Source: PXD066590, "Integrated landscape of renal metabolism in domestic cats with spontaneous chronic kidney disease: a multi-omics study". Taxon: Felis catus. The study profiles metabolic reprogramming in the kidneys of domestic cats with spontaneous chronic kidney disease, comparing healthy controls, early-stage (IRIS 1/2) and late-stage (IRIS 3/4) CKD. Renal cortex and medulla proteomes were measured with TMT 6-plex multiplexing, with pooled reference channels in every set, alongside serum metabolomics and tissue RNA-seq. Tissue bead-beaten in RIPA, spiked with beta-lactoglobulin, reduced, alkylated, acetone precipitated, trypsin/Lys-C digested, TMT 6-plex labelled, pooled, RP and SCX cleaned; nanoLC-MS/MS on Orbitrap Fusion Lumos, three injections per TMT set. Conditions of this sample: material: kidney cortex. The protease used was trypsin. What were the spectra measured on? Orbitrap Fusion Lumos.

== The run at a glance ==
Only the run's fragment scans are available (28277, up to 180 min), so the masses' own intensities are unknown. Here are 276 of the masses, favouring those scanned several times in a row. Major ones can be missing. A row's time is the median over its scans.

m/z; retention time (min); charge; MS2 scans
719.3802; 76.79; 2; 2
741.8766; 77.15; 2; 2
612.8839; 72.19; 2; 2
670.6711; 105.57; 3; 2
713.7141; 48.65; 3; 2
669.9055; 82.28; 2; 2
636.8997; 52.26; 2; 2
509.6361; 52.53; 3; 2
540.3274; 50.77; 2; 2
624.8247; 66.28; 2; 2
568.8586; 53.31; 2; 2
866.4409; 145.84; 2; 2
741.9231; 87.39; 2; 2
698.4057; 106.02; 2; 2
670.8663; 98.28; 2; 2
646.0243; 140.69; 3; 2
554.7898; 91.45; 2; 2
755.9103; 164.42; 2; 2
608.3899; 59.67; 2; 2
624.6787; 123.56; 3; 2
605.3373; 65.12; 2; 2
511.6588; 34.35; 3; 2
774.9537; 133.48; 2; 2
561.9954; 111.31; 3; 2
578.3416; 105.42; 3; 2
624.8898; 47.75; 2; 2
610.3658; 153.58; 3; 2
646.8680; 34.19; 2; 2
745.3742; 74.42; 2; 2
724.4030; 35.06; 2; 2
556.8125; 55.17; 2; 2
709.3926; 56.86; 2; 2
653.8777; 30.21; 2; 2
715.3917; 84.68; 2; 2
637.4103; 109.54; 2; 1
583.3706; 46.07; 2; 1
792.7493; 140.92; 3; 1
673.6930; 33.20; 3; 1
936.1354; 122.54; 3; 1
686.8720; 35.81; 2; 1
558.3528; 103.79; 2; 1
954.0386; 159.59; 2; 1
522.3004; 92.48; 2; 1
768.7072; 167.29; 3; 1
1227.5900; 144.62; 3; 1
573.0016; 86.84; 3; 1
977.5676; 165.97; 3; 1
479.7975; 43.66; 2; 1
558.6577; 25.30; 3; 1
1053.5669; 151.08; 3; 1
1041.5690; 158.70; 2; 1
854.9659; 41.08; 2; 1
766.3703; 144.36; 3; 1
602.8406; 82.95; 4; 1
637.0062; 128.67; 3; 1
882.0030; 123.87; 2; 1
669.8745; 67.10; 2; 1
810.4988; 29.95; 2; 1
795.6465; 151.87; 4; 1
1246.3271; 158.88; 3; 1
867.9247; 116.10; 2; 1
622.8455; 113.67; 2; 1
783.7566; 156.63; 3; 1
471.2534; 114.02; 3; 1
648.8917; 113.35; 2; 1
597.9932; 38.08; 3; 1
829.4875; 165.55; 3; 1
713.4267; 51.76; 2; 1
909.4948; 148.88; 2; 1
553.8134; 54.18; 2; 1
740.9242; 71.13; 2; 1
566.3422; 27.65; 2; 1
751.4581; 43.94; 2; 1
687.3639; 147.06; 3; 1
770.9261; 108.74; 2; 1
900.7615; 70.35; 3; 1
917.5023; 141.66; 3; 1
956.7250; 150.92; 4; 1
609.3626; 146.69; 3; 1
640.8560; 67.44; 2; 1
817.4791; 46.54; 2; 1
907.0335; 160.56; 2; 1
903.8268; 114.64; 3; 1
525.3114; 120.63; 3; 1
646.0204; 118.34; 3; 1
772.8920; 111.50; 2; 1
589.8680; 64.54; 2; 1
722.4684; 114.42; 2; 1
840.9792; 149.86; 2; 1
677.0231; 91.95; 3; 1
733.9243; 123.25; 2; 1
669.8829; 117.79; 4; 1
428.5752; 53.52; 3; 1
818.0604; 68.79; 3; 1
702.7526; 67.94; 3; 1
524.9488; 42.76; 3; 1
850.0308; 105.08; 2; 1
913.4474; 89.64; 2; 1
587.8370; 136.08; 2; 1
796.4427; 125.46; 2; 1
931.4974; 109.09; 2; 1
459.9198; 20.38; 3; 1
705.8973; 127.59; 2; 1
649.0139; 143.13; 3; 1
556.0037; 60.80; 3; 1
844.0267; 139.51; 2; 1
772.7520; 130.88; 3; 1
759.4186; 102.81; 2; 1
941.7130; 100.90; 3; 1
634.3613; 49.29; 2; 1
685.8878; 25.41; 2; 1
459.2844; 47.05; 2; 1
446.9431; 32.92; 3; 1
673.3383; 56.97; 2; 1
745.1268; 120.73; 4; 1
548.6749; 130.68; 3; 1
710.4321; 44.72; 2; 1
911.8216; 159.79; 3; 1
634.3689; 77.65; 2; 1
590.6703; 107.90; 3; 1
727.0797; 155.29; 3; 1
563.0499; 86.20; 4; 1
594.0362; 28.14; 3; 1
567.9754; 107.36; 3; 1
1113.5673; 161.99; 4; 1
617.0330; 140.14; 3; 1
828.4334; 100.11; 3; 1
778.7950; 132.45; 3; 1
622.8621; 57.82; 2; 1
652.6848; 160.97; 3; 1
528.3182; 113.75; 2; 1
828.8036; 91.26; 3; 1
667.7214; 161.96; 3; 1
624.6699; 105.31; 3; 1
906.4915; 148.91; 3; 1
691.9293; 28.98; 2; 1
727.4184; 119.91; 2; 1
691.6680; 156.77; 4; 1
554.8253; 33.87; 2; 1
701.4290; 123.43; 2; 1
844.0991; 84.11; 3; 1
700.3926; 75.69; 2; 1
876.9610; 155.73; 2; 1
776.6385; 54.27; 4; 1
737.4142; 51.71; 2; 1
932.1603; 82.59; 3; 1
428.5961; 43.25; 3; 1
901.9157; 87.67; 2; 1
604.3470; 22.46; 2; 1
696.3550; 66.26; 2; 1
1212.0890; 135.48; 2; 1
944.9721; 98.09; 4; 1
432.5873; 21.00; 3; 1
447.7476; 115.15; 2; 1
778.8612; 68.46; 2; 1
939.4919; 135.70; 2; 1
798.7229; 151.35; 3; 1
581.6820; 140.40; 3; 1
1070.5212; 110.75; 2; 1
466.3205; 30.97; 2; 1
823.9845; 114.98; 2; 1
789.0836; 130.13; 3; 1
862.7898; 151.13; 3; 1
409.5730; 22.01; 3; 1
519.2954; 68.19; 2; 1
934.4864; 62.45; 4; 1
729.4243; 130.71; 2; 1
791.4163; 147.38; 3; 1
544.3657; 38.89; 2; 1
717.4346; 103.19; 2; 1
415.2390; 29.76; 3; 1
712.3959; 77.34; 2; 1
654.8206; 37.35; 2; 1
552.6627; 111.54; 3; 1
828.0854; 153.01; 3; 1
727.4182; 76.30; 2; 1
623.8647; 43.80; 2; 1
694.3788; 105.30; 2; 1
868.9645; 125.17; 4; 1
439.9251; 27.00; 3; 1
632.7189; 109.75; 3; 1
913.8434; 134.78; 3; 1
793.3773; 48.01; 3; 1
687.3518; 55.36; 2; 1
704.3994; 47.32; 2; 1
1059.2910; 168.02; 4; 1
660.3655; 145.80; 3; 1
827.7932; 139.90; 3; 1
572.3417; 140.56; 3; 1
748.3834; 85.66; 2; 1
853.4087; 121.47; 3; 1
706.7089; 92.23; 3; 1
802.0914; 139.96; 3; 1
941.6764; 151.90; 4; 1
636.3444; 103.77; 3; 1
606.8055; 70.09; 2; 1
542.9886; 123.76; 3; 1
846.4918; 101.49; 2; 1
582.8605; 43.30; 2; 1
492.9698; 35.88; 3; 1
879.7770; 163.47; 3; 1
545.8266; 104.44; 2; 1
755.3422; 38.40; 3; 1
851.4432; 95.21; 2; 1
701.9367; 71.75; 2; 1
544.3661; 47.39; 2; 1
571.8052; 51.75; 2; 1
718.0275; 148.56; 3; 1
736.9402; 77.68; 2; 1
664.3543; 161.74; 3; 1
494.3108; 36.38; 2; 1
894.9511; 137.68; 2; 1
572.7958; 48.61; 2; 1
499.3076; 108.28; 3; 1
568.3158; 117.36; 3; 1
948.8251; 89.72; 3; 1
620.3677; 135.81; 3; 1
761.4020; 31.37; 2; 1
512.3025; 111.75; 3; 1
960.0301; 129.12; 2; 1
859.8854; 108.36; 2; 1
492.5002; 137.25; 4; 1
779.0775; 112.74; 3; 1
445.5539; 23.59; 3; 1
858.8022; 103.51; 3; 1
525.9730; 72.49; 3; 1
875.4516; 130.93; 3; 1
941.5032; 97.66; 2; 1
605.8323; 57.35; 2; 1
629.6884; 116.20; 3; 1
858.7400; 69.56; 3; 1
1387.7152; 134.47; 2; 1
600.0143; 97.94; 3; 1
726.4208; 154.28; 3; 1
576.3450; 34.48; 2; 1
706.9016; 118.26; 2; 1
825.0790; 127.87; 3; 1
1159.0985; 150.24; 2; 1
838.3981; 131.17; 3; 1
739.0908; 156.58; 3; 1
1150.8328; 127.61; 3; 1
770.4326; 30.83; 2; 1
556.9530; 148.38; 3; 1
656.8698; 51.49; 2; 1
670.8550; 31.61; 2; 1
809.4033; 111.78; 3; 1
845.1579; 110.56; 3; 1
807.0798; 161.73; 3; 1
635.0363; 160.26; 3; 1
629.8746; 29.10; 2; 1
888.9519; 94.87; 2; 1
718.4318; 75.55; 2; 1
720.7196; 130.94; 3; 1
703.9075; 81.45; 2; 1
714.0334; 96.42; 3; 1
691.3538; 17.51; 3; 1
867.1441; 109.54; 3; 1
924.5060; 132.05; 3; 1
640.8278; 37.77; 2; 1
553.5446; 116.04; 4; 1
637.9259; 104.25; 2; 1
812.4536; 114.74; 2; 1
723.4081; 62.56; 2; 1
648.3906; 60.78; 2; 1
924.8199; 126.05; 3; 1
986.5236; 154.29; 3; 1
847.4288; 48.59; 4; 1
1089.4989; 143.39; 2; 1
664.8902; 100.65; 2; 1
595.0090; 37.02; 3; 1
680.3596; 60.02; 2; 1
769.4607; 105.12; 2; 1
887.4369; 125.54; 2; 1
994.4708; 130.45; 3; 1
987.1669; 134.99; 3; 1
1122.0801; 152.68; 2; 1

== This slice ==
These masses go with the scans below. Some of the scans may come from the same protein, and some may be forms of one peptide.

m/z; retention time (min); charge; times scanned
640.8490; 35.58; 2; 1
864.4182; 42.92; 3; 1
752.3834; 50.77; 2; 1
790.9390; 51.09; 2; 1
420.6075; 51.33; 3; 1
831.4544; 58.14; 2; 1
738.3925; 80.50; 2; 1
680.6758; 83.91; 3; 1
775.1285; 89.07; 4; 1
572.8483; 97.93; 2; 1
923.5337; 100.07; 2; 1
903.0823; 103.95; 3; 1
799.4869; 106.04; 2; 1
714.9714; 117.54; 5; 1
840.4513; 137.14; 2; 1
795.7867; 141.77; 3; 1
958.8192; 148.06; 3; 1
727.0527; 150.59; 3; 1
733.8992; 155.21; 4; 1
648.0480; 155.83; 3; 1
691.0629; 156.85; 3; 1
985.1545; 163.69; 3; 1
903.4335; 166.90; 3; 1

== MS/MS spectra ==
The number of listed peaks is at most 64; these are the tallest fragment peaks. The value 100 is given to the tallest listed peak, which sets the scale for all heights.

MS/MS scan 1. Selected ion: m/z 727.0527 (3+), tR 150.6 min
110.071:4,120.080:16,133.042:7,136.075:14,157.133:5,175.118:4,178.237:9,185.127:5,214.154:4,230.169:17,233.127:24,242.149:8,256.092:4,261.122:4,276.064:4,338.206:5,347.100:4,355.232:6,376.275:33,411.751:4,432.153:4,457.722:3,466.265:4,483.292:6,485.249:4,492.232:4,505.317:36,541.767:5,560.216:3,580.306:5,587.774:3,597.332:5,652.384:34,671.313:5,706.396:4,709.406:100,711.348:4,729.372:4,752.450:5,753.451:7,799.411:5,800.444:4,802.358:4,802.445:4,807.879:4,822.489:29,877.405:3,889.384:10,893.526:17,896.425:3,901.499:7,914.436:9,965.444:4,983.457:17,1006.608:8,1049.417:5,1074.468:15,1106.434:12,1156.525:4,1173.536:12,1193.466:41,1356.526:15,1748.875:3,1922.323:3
Marked peaks: y1 at 376.275 | y2 at 505.317 | y3 at 652.384 | y4 at 709.406 | y5 at 822.489 | y5²⁺ at 411.751 | y6 at 893.526 | y7 at 1006.608 | b2 at 242.149 | b3 at 355.232 | b4 at 483.292 | b6 at 597.332 | b8 at 799.411 | b9 at 914.436 | b10 at 1074.468 | b11 at 1173.536 | b3-NH3 at 338.206 | b4-NH3 at 466.265 | b6-NH3 at 580.306 | b7-NH3 at 711.348 | b9-H2O at 896.425 | a2 at 214.154 | internal LA-CO at 157.133 | internal LA at 185.127 | internal DC[Carbamidomethyl] at 276.064 | internal ADC[Carbamidomethyl] at 347.100 | Imm-F at 120.080 | Imm-C(cam) at 133.042 | intact tag at 230.169
Likeliest peptide: QLIQGGMADC[Carbamidomethyl]VLALGFEK[TMT6plex], firm, 99%

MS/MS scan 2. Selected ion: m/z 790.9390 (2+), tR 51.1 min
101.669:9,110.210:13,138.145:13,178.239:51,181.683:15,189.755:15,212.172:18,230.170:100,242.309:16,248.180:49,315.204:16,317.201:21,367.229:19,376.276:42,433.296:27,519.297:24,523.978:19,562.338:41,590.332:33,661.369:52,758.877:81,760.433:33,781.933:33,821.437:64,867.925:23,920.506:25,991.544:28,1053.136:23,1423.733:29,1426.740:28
Marked peaks: y1 at 376.276 | y2 at 433.296 | y3 at 562.338 | y6 at 821.437 | y7 at 920.506 | y8 at 991.544 | b1 at 317.201 | b3 at 519.297 | b4 at 590.332 | b5 at 661.369 | b6 at 760.433 | precursor-H2O²⁺ at 781.933 | intact tag at 230.170
Likeliest peptide: [TMT6plex]-STTAAVGAMEGK[TMT6plex], firm, 99%

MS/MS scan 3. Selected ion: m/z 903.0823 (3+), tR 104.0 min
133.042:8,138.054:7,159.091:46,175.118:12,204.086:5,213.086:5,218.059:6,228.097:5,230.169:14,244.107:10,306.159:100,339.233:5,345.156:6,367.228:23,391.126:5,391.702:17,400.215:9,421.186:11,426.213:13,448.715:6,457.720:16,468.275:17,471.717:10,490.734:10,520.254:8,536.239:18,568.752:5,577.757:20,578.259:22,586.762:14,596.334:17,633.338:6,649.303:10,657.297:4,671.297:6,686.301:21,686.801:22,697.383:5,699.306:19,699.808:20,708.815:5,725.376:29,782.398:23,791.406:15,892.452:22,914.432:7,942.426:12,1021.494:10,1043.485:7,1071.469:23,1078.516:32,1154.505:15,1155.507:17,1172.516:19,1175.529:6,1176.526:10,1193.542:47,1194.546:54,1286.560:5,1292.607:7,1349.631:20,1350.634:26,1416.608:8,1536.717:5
Marked peaks: none
Likeliest peptide: no peptide assigned

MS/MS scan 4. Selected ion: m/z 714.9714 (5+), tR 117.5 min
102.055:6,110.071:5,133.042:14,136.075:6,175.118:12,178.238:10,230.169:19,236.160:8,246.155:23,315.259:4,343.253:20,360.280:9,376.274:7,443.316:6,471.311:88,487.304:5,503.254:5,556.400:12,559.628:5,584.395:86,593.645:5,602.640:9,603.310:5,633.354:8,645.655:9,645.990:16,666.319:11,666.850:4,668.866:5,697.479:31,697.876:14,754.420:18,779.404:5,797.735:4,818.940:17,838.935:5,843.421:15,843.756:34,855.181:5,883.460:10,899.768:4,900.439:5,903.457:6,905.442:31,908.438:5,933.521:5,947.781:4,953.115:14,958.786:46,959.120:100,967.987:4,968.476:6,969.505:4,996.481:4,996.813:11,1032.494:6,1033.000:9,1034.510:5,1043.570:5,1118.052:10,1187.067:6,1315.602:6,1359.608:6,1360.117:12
Marked peaks: y1 at 175.118 | y2 at 246.155 | y4 at 503.254 | y5 at 666.319 | y6 at 779.404 | y7 at 908.438 | y8²⁺ at 633.354 | y9²⁺ at 697.876 | y10²⁺ at 754.420 | y11²⁺ at 818.940 | y12²⁺ at 883.460 | y16²⁺ at 1118.052 | y17³⁺ at 797.735 | y18³⁺ at 843.421 | y20³⁺ at 905.442 | y21³⁺ at 958.786 | y22³⁺ at 996.481 | b1 at 343.253 | b2 at 471.311 | b3 at 584.395 | b4 at 697.479 | b7 at 1043.570 | b9²⁺ at 668.866 | b12²⁺ at 838.935 | b12³⁺ at 559.628 | b13²⁺ at 903.457 | b13³⁺ at 602.640 | b14²⁺ at 967.987 | b14³⁺ at 645.655 | b15²⁺ at 1032.494 | a1 at 315.259 | a2 at 443.316 | a3 at 556.400 | internal EK[TMT6plex] at 487.304 | Imm-E at 102.055 | Imm-H at 110.071 | Imm-C(cam) at 133.042 | Imm-Y at 136.075 | intact tag at 230.169 | b14³⁺ isotope at 645.990 | y18³⁺ isotope at 843.756 | y21³⁺ isotope at 959.120 | y22³⁺ isotope at 996.813 | b15²⁺ isotope at 1033.000
Likeliest peptide: [TMT6plex]-LQLLC[Carbamidomethyl]GEHRPENEEELEK[TMT6plex]ELYQEAR, firm, 99%

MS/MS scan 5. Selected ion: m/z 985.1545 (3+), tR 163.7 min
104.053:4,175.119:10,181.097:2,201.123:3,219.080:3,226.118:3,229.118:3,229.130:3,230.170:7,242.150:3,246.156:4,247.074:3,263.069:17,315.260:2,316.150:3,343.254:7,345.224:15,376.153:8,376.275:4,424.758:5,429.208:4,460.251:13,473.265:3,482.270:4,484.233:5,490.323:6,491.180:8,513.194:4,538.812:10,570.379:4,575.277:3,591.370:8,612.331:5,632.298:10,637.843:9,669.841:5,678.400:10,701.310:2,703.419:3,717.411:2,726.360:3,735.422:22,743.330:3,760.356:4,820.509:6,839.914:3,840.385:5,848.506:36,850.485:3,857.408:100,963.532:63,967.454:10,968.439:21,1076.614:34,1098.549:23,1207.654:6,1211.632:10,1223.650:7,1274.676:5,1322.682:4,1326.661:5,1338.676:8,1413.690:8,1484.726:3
Marked peaks: y1 at 175.119 | y2 at 246.156 | y3 at 345.224 | y4 at 460.251 | y5 at 575.277 | y6 at 632.298 | y7 at 760.356 | y8 at 857.408 | y8²⁺ at 429.208 | y10 at 1098.549 | y11 at 1211.632 | y12 at 1326.661 | y13 at 1413.690 | y14 at 1484.726 | b1 at 343.254 | b2 at 490.323 | b3 at 591.370 | b4 at 678.400 | b5 at 735.422 | b6 at 848.506 | b7 at 963.532 | b8 at 1076.614 | b9 at 1223.650 | b10 at 1338.676 | y2-NH3 at 229.130 | y7-NH3 at 743.330 | y8-NH3 at 840.385 | y9-H2O at 967.454 | y9-NH3 at 968.439 | y9-H2O²⁺ at 484.233 | b5-H2O at 717.411 | b10-CH4SO at 1274.676 | a1 at 315.260 | a6 at 820.509 | internal ID-CO at 201.123 | internal DM-CO at 219.080 | internal QP at 226.118 | internal ID at 229.118 | internal LQ at 242.150 | internal DM at 247.074 | internal M[Oxidation]D at 263.069 | internal SDI at 316.150 | internal DLM[Oxidation] at 376.153 | internal DLM[Oxidation]D at 491.180 | internal PQGDD at 513.194 | Imm-M at 104.053 | intact tag at 230.170
Likeliest peptide: [TMT6plex]-LFTSGIDLM[Oxidation]DMASDILQPQGDDVAR, good, 95%

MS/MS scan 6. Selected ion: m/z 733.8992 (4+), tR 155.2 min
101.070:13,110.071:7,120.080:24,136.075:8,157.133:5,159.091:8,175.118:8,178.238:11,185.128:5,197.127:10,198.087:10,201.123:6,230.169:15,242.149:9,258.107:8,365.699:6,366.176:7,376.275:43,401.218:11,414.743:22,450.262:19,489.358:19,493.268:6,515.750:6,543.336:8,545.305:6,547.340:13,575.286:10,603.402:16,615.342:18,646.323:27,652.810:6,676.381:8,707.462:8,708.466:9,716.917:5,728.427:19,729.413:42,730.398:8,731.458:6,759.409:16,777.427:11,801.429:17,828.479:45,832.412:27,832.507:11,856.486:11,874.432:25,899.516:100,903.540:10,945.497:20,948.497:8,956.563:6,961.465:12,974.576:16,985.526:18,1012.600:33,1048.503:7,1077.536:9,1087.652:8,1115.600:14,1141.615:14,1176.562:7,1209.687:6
Marked peaks: y1 at 376.275 | y2 at 489.358 | y3 at 603.402 | y4 at 731.458 | y5 at 832.507 | y6 at 903.540 | y7 at 974.576 | b3 at 575.286 | b4 at 646.323 | b5 at 759.409 | b6 at 874.432 | b7 at 961.465 | b8 at 1048.503 | b9 at 1176.562 | y7-H2O at 956.563 | Imm-Q at 101.070 | intact tag at 230.169
Likeliest peptide: [TMT6plex]-SEEALDSSQQLQADILAATQNLK[TMT6plex] selected as M+1, firm, 99%

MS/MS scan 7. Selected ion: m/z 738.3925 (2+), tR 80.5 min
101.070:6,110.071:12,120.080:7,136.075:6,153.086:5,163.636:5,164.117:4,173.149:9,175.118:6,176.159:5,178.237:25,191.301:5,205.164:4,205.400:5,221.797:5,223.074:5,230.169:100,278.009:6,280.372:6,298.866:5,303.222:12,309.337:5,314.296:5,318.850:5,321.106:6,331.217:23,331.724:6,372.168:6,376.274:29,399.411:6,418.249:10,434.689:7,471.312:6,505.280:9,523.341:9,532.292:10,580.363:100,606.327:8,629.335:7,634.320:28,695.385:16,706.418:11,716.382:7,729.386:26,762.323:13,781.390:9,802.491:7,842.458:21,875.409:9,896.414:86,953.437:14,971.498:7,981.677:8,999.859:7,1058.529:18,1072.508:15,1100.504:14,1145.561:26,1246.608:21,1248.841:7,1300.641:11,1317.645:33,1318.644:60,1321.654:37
Marked peaks: y1 at 376.274 | y2 at 523.341 | y3 at 580.363 | y4 at 695.385 | y5 at 842.458 | y6 at 971.498 | y7 at 1058.529 | y8 at 1145.561 | b1 at 331.217 | b2 at 418.249 | b3 at 505.280 | b4 at 634.320 | b5 at 781.390 | b6 at 896.414 | b7 at 953.437 | b8 at 1100.504 | a1 at 303.222 | a4 at 606.327 | a8 at 1072.508 | precursor-H2O²⁺ at 729.386 | Imm-F at 120.080 | intact tag at 230.169
Likeliest peptide: [TMT6plex]-TSSEFDGFK[TMT6plex], firm, 99%

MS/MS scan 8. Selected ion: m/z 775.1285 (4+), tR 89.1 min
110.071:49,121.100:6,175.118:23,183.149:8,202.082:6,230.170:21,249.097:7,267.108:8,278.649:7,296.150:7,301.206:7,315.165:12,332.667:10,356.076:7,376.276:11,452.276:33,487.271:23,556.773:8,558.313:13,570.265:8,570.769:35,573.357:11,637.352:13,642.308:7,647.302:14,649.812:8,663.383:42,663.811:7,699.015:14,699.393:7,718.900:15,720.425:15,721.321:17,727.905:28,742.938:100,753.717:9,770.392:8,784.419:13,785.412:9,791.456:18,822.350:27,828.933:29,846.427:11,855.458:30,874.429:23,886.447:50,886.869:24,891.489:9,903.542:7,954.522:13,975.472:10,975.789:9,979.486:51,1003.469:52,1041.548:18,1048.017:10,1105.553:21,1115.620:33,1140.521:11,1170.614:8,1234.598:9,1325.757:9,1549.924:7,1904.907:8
Marked peaks: y1 at 175.118 | y5 at 903.542 | y5²⁺ at 452.276 | y7 at 1115.620 | y7²⁺ at 558.313 | y9 at 1325.757 | y9²⁺ at 663.383 | y10²⁺ at 727.905 | y11²⁺ at 785.412 | y12²⁺ at 828.933 | y13²⁺ at 886.447 | y14²⁺ at 979.486 | y15²⁺ at 1048.017 | y15³⁺ at 699.015 | b1 at 301.206 | b3 at 487.271 | b4 at 647.302 | b6 at 874.429 | b7 at 1003.469 | b8 at 1140.521 | b8²⁺ at 570.769 | b9²⁺ at 663.811 | b10²⁺ at 721.321 | b12²⁺ at 822.350 | b13²⁺ at 886.869 | y10-H2O²⁺ at 718.900 | a6 at 846.427 | a7 at 975.472 | internal EH-H2O at 249.097 | internal EH at 267.108 | Imm-H at 110.071 | intact tag at 230.170
Likeliest peptide: [TMT6plex]-AADC[Carbamidomethyl]QVEHWDSDEPIPDK[TMT6plex]ELER, firm, 99%

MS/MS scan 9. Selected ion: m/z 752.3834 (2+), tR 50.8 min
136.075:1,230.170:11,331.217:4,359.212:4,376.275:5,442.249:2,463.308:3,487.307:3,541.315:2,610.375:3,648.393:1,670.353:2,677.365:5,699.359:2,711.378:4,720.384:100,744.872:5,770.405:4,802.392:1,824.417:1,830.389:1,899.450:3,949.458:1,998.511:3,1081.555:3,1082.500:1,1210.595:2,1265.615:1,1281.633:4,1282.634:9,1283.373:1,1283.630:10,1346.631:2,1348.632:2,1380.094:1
Marked peaks: y1 at 376.275 | y2 at 463.308 | y3 at 610.375 | y4 at 770.405 | y5 at 899.450 | y6 at 998.511 | b1 at 359.212 | y7-CH4SO at 1081.555 | b2-CH4SO at 442.249 | b3-CH4SO at 541.315 | b5-CH4SO at 830.389 | a1 at 331.217 | precursor-CH4SO²⁺ at 720.384 | intact tag at 230.170
Likeliest peptide: [TMT6plex]-EM[Oxidation]VEC[Carbamidomethyl]FSK[TMT6plex], good, 90%

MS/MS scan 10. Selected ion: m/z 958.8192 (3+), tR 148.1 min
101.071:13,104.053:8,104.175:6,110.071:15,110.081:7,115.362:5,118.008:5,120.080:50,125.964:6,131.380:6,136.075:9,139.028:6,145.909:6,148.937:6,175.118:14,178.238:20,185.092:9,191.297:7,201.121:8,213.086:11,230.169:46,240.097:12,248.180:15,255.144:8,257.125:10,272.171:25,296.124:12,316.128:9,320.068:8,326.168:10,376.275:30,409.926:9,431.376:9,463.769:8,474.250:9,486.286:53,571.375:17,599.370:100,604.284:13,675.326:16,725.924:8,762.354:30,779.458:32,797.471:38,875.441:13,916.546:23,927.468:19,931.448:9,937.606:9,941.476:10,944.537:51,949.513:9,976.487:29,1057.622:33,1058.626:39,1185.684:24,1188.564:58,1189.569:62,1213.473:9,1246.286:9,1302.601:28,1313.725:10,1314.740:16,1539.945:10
Marked peaks: y1 at 175.118 | y2 at 272.171 | y5 at 604.284 | y6 at 675.326 | y7 at 762.354 | y8 at 875.441 | y9 at 976.487 | y11 at 1188.564 | y12 at 1302.601 | b2 at 486.286 | b3 at 599.370 | b5 at 797.471 | b6 at 944.537 | b7 at 1057.622 | b8 at 1185.684 | b9 at 1313.725 | y2-NH3 at 255.144 | b5-H2O at 779.458 | a3 at 571.375 | a6 at 916.546 | internal PD-CO at 185.092 | internal LS at 201.121 | internal PD at 213.086 | internal QQ at 257.125 | Imm-Q at 101.071 | Imm-M at 104.053 | Imm-F at 120.080 | intact tag at 230.169 | b7 isotope at 1058.626 | y11 isotope at 1189.569
Likeliest peptide: [TMT6plex]-QQLPTFLQQMQNPDTLSAMSNPR, firm, 99%

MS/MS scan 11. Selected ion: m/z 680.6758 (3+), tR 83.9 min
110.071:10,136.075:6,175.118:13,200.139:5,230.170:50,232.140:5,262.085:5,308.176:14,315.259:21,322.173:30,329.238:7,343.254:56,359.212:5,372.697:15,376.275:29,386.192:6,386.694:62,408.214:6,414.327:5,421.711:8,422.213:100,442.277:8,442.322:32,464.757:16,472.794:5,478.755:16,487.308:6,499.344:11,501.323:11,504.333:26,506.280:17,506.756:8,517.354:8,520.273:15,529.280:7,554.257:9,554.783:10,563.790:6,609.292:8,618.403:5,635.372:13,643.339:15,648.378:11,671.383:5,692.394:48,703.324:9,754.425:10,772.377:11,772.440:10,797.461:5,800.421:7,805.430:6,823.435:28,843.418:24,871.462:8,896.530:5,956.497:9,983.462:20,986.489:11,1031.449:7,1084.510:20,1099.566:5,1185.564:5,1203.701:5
Marked peaks: y1 at 376.275 | y2 at 504.333 | y3 at 635.372 | y4 at 692.394 | y5 at 823.435 | y6 at 983.462 | y7 at 1084.510 | b1 at 359.212 | b2 at 506.280 | b3 at 643.339 | b3²⁺ at 322.173 | b4 at 772.377 | b4²⁺ at 386.694 | b5 at 843.418 | b5²⁺ at 422.213 | b6 at 956.497 | b6²⁺ at 478.755 | b7²⁺ at 529.280 | b8²⁺ at 609.292 | b10²⁺ at 703.324 | y2-NH3 at 487.308 | b7-H2O²⁺ at 520.273 | internal TC[Carbamidomethyl] at 262.085 | Imm-H at 110.071 | intact tag at 230.170
Likeliest peptide: [TMT6plex]-EFHEAITC[Carbamidomethyl]MGMQK[TMT6plex], firm, 99%

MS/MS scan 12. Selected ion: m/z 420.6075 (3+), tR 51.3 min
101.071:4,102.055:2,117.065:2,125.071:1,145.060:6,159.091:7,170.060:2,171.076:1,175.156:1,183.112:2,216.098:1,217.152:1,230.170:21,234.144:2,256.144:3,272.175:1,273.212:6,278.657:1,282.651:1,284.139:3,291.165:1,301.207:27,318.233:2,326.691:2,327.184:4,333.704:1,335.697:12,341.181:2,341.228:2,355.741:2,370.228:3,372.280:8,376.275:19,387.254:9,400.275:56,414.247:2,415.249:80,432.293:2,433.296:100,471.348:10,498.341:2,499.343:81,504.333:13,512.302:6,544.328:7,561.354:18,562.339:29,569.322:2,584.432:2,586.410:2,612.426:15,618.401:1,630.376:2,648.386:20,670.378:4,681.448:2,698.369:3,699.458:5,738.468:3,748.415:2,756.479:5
Marked peaks: y1 at 376.275 | y2 at 433.296 | y2²⁺ at 217.152 | y3 at 504.333 | y4 at 561.354 | y5 at 648.386 | b1 at 301.207 | b2 at 400.275 | b3 at 499.343 | b4 at 612.426 | b5 at 699.458 | b6 at 756.479 | y4-NH3 at 544.328 | y5-H2O at 630.376 | b5-H2O at 681.448 | b6-H2O at 738.468 | a1 at 273.212 | a2 at 372.280 | a3 at 471.348 | a4 at 584.432 | internal SG-CO at 117.065 | internal SG at 145.060 | internal SGA at 216.098 | intact tag at 230.170
Likeliest peptide: [TMT6plex]-AVVISGAGK[TMT6plex], firm, 99%

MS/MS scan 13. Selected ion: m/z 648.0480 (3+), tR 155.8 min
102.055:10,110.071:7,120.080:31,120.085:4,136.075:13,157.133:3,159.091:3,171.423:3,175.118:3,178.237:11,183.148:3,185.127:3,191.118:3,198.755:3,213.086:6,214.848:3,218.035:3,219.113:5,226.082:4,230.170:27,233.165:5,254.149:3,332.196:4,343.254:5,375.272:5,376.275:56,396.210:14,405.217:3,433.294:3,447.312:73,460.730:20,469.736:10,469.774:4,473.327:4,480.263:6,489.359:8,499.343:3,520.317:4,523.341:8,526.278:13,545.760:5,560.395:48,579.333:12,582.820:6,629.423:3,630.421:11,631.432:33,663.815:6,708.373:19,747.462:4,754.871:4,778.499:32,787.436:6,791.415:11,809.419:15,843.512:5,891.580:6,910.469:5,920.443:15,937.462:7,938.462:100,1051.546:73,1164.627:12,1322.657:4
Marked peaks: y1 at 376.275 | y2 at 447.312 | y3 at 560.395 | y4 at 631.432 | y5 at 778.499 | y6 at 891.580 | b2 at 480.263 | b3 at 579.333 | b4 at 708.373 | b5 at 809.419 | b6 at 938.462 | b7 at 1051.546 | b8 at 1164.627 | b5-H2O at 791.415 | b6-H2O at 920.443 | a6 at 910.469 | internal AL-CO at 157.133 | internal AL at 185.127 | internal FA-CO at 191.118 | internal FA at 219.113 | internal IFA at 332.196 | Imm-E at 102.055 | Imm-F at 120.080 | Imm-Y at 136.075 | intact tag at 230.170
Likeliest peptide: [TMT6plex]-SYVETELIFALAK[TMT6plex], firm, 99%

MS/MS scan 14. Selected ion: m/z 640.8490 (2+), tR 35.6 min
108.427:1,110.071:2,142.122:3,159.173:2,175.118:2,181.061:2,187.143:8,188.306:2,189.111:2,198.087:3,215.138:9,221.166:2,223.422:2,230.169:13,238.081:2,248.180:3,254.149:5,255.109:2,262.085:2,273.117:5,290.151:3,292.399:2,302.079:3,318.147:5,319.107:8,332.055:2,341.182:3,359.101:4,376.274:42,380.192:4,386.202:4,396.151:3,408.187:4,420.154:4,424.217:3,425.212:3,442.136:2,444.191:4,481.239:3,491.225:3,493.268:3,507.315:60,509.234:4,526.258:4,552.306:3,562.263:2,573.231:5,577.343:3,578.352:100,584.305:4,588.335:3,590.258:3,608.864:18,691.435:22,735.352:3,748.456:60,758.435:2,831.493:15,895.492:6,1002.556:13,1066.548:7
Marked peaks: y1 at 376.274 | y2 at 507.315 | y3 at 578.352 | y4 at 691.435 | y5 at 748.456 | y6 at 895.492 | y8 at 1066.548 | y9²⁺ at 584.305 | b2 at 215.138 | b4 at 386.202 | b6 at 590.258 | y6-CH4SO at 831.493 | y8-CH4SO at 1002.556 | y9-CH4SO²⁺ at 552.306 | b3-H2O at 254.149 | b6-CH4SO at 526.258 | b6-NH3 at 573.231 | a2 at 187.143 | a6 at 562.263 | internal TGN-H2O at 255.109 | internal NM[Oxidation] at 262.085 | internal TGN at 273.117 | internal M[Oxidation]GL at 318.147 | internal GNM[Oxidation] at 319.107 | internal TGNM[Oxidation] at 420.154 | intact tag at 230.169
Likeliest peptide: ITGNM[Oxidation]GLAMK[TMT6plex], firm, 99%

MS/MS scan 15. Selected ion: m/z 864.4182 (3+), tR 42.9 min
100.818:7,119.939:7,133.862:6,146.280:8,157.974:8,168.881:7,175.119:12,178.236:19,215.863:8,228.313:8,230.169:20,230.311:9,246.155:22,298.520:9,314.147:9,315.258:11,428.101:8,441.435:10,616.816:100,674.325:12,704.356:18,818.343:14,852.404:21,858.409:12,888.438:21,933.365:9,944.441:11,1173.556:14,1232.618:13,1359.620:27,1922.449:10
Marked peaks: y1 at 175.119 | y2 at 246.155 | y7 at 818.343 | y9 at 1232.618 | y9²⁺ at 616.816 | y10²⁺ at 674.325 | y13²⁺ at 852.404 | y15²⁺ at 944.441 | b4 at 704.356 | b6 at 888.438 | b10 at 1359.620 | b17²⁺ at 1173.556 | a1 at 315.258 | precursor-H2O³⁺ at 858.409 | intact tag at 230.169
Likeliest peptide: [TMT6plex]-LC[Carbamidomethyl]NSPSPQMN[Deamidated]GK[TMT6plex]PC[Carbamidomethyl]EGEAR, good, 90%

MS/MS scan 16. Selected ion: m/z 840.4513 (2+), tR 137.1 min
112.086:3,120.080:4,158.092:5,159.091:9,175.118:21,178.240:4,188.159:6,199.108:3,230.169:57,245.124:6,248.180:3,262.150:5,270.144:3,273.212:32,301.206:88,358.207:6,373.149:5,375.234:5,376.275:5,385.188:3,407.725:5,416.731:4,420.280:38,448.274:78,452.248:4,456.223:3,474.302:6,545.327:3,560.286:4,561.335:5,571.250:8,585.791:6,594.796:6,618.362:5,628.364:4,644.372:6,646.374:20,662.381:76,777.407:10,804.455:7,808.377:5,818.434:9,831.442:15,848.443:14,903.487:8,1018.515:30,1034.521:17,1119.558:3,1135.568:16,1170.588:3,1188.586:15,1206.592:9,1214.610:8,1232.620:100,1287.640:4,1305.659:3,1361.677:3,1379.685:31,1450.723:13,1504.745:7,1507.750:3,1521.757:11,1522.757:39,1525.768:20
Marked peaks: y1 at 175.118 | y2 at 262.150 | y3 at 375.234 | y4 at 474.302 | y5 at 561.335 | y6 at 662.381 | y7 at 777.407 | y8 at 848.443 | y9 at 1034.521 | y10 at 1135.568 | y11 at 1232.620 | y12 at 1379.685 | b1 at 301.206 | b2 at 448.274 | b3 at 545.327 | b4 at 646.374 | b6 at 903.487 | b7 at 1018.515 | b8 at 1119.558 | b9 at 1206.592 | b10 at 1305.659 | y1-NH3 at 158.092 | y2-NH3 at 245.124 | y3-NH3 at 358.207 | y6-H2O at 644.372 | y11-H2O at 1214.610 | y12-H2O at 1361.677 | b4-H2O at 628.364 | b9-H2O at 1188.586 | b10-H2O at 1287.640 | a1 at 273.212 | a2 at 420.280 | precursor-H2O²⁺ at 831.442 | internal PT at 199.108 | internal WAD at 373.149 | internal PTW at 385.188 | internal PTWA at 456.223 | internal PTWAD at 571.250 | Imm-R-NH3 at 112.086 | Imm-F at 120.080 | Imm-W at 159.091 | intact tag at 230.169
Likeliest peptide: [TMT6plex]-AFPTWADTSVLSR, fair, 75%

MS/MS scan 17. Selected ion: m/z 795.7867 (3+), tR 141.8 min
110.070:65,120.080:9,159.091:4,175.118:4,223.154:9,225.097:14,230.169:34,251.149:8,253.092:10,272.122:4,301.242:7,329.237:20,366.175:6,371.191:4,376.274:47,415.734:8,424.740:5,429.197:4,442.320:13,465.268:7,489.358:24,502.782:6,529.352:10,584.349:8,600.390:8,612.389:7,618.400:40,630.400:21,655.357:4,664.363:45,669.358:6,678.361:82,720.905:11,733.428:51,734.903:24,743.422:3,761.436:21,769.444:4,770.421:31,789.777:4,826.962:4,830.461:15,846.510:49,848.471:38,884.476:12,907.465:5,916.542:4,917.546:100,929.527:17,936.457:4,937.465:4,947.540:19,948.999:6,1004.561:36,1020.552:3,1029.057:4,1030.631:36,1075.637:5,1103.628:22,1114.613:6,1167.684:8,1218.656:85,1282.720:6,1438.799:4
Marked peaks: y1 at 376.274 | y2 at 489.358 | y3 at 618.400 | y4 at 733.428 | y5 at 846.510 | y6 at 917.546 | y7 at 1030.631 | y8 at 1167.684 | y8²⁺ at 584.349 | y9 at 1282.720 | y11 at 1438.799 | y12²⁺ at 769.444 | y17²⁺ at 1029.057 | b1 at 329.237 | b2 at 442.320 | b3 at 529.352 | b4 at 630.400 | b5 at 761.436 | b6 at 848.471 | b7 at 947.540 | b8 at 1004.561 | b9 at 1103.628 | b10 at 1218.656 | b11²⁺ at 678.361 | b12²⁺ at 734.903 | b13²⁺ at 770.421 | b14²⁺ at 826.962 | b15²⁺ at 884.476 | b16²⁺ at 948.999 | y3-H2O at 600.390 | y17-NH3²⁺ at 1020.552 | b4-H2O at 612.389 | b5-H2O at 743.422 | b6-H2O at 830.461 | b7-H2O at 929.527 | b11-H2O²⁺ at 669.358 | a1 at 301.242 | a9 at 1075.637 | precursor-H2O³⁺ at 789.777 | internal HL-CO at 223.154 | internal DH-CO at 225.097 | internal HL at 251.149 | internal DH at 253.092 | internal GVD at 272.122 | internal DHL at 366.175 | internal VGVD at 371.191 | internal ALDE at 429.197 | Imm-H at 110.070 | intact tag at 230.169
Likeliest peptide: [TMT6plex]-VISTMSVGVDHLALDEIK[TMT6plex], firm, 99%

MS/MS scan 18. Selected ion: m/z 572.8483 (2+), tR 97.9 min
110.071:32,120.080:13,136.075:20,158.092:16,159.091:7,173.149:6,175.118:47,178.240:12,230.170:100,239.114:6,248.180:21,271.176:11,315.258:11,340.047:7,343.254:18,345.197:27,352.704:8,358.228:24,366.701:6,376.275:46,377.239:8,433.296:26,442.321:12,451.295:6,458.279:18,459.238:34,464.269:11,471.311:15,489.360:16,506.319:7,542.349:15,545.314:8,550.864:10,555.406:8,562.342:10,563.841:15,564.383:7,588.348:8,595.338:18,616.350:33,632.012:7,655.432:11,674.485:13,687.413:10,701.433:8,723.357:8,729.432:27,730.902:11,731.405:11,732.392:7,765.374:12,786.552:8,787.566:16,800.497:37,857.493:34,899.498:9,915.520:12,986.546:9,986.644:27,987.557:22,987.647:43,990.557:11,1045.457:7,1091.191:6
Marked peaks: y1 at 175.118 | y6 at 687.413 | y7 at 800.497 | b1 at 345.197 | b2 at 458.279 | b3 at 545.314 | b4 at 616.350 | b5 at 729.432 | b6 at 857.493 | y1-NH3 at 158.092 | y2-NH3 at 271.176 | a5 at 701.433 | precursor-H2O²⁺ at 563.841 | intact tag at 230.170
Likeliest peptide: [TMT6plex]-DLSALQLR, firm, 99%

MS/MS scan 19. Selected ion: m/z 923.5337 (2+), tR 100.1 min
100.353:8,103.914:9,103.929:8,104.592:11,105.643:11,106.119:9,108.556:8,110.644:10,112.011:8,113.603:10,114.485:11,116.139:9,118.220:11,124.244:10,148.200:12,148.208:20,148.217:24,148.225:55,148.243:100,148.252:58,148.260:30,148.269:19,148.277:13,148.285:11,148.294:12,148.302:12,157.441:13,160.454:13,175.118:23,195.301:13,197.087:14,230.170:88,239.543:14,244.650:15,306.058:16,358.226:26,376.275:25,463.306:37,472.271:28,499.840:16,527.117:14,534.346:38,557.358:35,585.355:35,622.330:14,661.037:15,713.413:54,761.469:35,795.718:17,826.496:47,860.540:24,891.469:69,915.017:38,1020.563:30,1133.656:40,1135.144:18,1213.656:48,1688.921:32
Marked peaks: y1 at 376.275 | y2 at 463.306 | y3 at 534.346 | y5 at 761.469 | y6 at 860.540 | y7 at 1020.563 | y8 at 1133.656 | b1 at 358.226 | b2 at 472.271 | b3 at 585.355 | b4 at 713.413 | b5 at 826.496 | b8 at 1213.656 | a3 at 557.358 | precursor-NH3²⁺ at 915.017 | intact tag at 230.170
Likeliest peptide: [TMT6plex]-QNLQLC[Carbamidomethyl]VQVASK[TMT6plex], tentative, 50%; [TMT6plex]-QNLQIC[Carbamidomethyl]VQVASK[TMT6plex], tentative, 50%
Mass alone cannot separate the I and L versions.

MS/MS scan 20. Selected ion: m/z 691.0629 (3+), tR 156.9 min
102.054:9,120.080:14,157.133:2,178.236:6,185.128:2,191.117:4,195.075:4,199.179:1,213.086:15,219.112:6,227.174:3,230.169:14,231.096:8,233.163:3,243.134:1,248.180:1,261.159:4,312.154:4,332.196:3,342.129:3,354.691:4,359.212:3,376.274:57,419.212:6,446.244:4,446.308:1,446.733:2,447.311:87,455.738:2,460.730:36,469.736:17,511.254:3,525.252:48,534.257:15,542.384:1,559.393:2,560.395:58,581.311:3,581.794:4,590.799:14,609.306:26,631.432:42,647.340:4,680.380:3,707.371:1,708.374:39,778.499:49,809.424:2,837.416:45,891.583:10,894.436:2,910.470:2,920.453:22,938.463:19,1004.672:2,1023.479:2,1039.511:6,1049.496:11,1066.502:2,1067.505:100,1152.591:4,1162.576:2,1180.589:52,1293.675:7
Relative to scan 13, the neutral mass is about 129.04 Da heavier. Recurring here: scan 13's y1, y2, y3, y4, y5 and y6. Shifted by that mass: that scan's b2 to 609.306 (b3 here), b3 to 708.374 (b4 here), b4 to 837.416 (b5 here), b5 to 938.463 (b6 here), b6 to 1067.505 (b7 here).
Marked peaks: y1 at 376.274 | y2 at 447.311 | y3 at 560.395 | y4 at 631.432 | y5 at 778.499 | y6 at 891.583 | y7 at 1004.672 | b1 at 359.212 | b2 at 446.244 | b3 at 609.306 | b4 at 708.374 | b5 at 837.416 | b6 at 938.463 | b7 at 1067.505 | b8 at 1180.589 | b9 at 1293.675 | y3-H2O at 542.384 | b6-H2O at 920.453 | b7-H2O at 1049.496 | b8-H2O at 1162.576 | a3 at 581.311 | a4 at 680.380 | a5 at 809.424 | a6 at 910.470 | a7 at 1039.511 | a8 at 1152.591 | internal AL-CO at 157.133 | internal AL at 185.128 | internal FA-CO at 191.117 | internal LI-CO at 199.179 | internal ET-H2O at 213.086 | internal FA at 219.112 | internal LI at 227.174 | internal ET at 231.096 | internal IF-CO at 233.163 | internal EL at 243.134 | internal IF at 261.159 | internal IFA at 332.196 | Imm-E at 102.054 | Imm-F at 120.080 | intact tag at 230.169
Likeliest peptide: [TMT6plex]-ESYVETELIFALAK[TMT6plex], firm, 99%

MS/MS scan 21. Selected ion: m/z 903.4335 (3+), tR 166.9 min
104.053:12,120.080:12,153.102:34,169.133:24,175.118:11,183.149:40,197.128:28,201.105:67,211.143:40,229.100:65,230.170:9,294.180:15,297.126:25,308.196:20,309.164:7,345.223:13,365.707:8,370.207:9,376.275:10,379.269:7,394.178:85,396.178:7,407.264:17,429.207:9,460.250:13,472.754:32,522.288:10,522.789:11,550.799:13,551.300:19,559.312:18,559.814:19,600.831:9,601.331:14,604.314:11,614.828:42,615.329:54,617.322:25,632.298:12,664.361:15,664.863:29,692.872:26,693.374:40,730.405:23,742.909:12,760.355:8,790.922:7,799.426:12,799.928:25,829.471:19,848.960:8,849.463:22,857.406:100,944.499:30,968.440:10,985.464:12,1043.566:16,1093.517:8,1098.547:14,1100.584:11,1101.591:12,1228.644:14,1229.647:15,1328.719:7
Compared with scan 5, the neutral mass is about 245.16 Da lighter. Shared peaks include scan 5's y1, y3, y4, y6, y7, y8, y8²⁺ and y10. Moved by the same mass: that scan's b10 to 1093.517.
Marked peaks: y1 at 175.118 | y3 at 345.223 | y4 at 460.250 | y6 at 632.298 | y7 at 760.355 | y8 at 857.406 | y8²⁺ at 429.207 | y9 at 985.464 | y10 at 1098.547 | b10 at 1093.517 | y9-NH3 at 968.440 | b6-H2O at 601.331 | Imm-M at 104.053 | Imm-F at 120.080
Likeliest peptide: LFTSGIDLMDMASDILQPQGDDVAR, good, 90%

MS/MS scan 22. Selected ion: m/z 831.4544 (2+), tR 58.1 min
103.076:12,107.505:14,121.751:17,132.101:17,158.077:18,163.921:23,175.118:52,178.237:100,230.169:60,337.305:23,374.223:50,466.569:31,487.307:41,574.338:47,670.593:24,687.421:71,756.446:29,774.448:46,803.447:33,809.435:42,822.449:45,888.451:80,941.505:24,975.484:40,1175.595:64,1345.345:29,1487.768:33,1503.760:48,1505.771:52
Marked peaks: y1 at 175.118 | y8 at 888.451 | y9 at 975.484 | y11 at 1175.595 | b2 at 374.223 | b3 at 487.307 | b4 at 574.338 | b5 at 687.421 | b6 at 774.448 | b13 at 1487.768 | b6-H2O at 756.446 | precursor-H2O²⁺ at 822.449 | intact tag at 230.169
Likeliest peptide: [TMT6plex]-GSLSLSPVSNTSQR, good, 90%

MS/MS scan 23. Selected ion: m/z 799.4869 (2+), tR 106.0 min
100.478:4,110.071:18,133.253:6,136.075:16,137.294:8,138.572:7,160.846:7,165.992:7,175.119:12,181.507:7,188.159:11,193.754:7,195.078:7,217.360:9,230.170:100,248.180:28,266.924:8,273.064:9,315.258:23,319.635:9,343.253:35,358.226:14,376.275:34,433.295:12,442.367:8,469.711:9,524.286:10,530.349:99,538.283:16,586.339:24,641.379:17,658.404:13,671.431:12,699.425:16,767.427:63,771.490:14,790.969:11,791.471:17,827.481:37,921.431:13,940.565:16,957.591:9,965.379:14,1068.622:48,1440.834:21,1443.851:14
Marked peaks: y1 at 376.275 | y2 at 433.295 | y3 at 530.349 | y4 at 658.404 | y5 at 771.490 | b1 at 343.253 | b3 at 586.339 | b4 at 699.425 | b5 at 827.481 | b6 at 940.565 | b7 at 1068.622 | y4-NH3 at 641.379 | a1 at 315.258 | a4 at 671.431 | precursor-NH3²⁺ at 790.969 | intact tag at 230.170 | precursor-NH3²⁺ isotope at 791.471
Likeliest peptide: [TMT6plex]-LQN[Deamidated]LQLQPGK[TMT6plex], fair, 75%; [TMT6plex]-LQ[Deamidated]NLQLQPGK[TMT6plex], speculative, 25%
Same sequence; the site is what is uncertain.

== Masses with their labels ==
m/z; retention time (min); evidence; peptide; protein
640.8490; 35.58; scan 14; ITGNM[Oxidation]GLAMK[TMT6plex]; SCP2
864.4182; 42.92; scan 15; [TMT6plex]-LC[Carbamidomethyl]NSPSPQMN[Deamidated]GK[TMT6plex]PC[Carbamidomethyl]EGEAR; THBS1
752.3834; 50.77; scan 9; [TMT6plex]-EM[Oxidation]VEC[Carbamidomethyl]FSK[TMT6plex]; ECH1
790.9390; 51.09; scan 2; [TMT6plex]-STTAAVGAMEGK[TMT6plex]; TES
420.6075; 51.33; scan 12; [TMT6plex]-AVVISGAGK[TMT6plex]; ECH1
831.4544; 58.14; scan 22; [TMT6plex]-GSLSLSPVSNTSQR; SCP2
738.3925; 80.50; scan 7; [TMT6plex]-TSSEFDGFK[TMT6plex]; SCP2
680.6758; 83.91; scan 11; [TMT6plex]-EFHEAITC[Carbamidomethyl]MGMQK[TMT6plex]; ORM1
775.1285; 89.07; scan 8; [TMT6plex]-AADC[Carbamidomethyl]QVEHWDSDEPIPDK[TMT6plex]ELER; GRHPR
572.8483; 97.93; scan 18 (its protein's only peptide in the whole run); [TMT6plex]-DLSALQLR; PPP6R1 (rests on one peptide)
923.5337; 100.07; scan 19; [TMT6plex]-QNLQLC[Carbamidomethyl]VQVASK[TMT6plex] (I or L uncertain); CLTC
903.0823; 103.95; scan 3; no label; -
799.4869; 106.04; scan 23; [TMT6plex]-LQN[Deamidated]LQLQPGK[TMT6plex] (site uncertain); SCP2
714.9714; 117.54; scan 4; [TMT6plex]-LQLLC[Carbamidomethyl]GEHRPENEEELEK[TMT6plex]ELYQEAR; Metaxin-1 (A0ABI7X0A5)
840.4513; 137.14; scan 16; [TMT6plex]-AFPTWADTSVLSR (uncertain); -
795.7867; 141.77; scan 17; [TMT6plex]-VISTMSVGVDHLALDEIK[TMT6plex]; GRHPR
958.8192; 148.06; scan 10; [TMT6plex]-QQLPTFLQQMQNPDTLSAMSNPR; UBQLN1
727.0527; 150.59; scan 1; QLIQGGMADC[Carbamidomethyl]VLALGFEK[TMT6plex]; SCP2
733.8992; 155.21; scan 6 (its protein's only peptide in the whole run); [TMT6plex]-SEEALDSSQQLQADILAATQNLK[TMT6plex] selected as M+1; TMEM119 (rests on one peptide)
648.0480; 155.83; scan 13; [TMT6plex]-SYVETELIFALAK[TMT6plex]; CLTC
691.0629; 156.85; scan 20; [TMT6plex]-ESYVETELIFALAK[TMT6plex]; CLTC
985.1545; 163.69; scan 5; [TMT6plex]-LFTSGIDLM[Oxidation]DMASDILQPQGDDVAR; ECH1
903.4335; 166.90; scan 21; LFTSGIDLMDMASDILQPQGDDVAR; ECH1

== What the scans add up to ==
- Scans 1, 7, 14, 22 and 23: 5 peptides of Sterol carrier protein 2 (SCP2, A0ABI7ZBT2). These scans cover residues 120-137, 141-154, 439-447 and 540-559 of its 562 residues.
- Scans 5, 9, 12 and 21: 3 peptides of Enoyl-CoA hydratase 1 (ECH1, A0ABI8AAK7). These scans cover residues 80-87 and 96-129 of its 320 residues.
- Scans 8 and 17: 2 peptides of Glyoxylate and hydroxypyruvate reductase (GRHPR, A0ABI7WQ12). These scans cover residues 90-111 and 141-158 of its 392 residues.
- Scans 13, 19 and 20: 3 peptides of Clathrin heavy chain (CLTC, A0ABI7Z5T9). These scans cover residues 677-688 and 1166-1179 of its 1682 residues.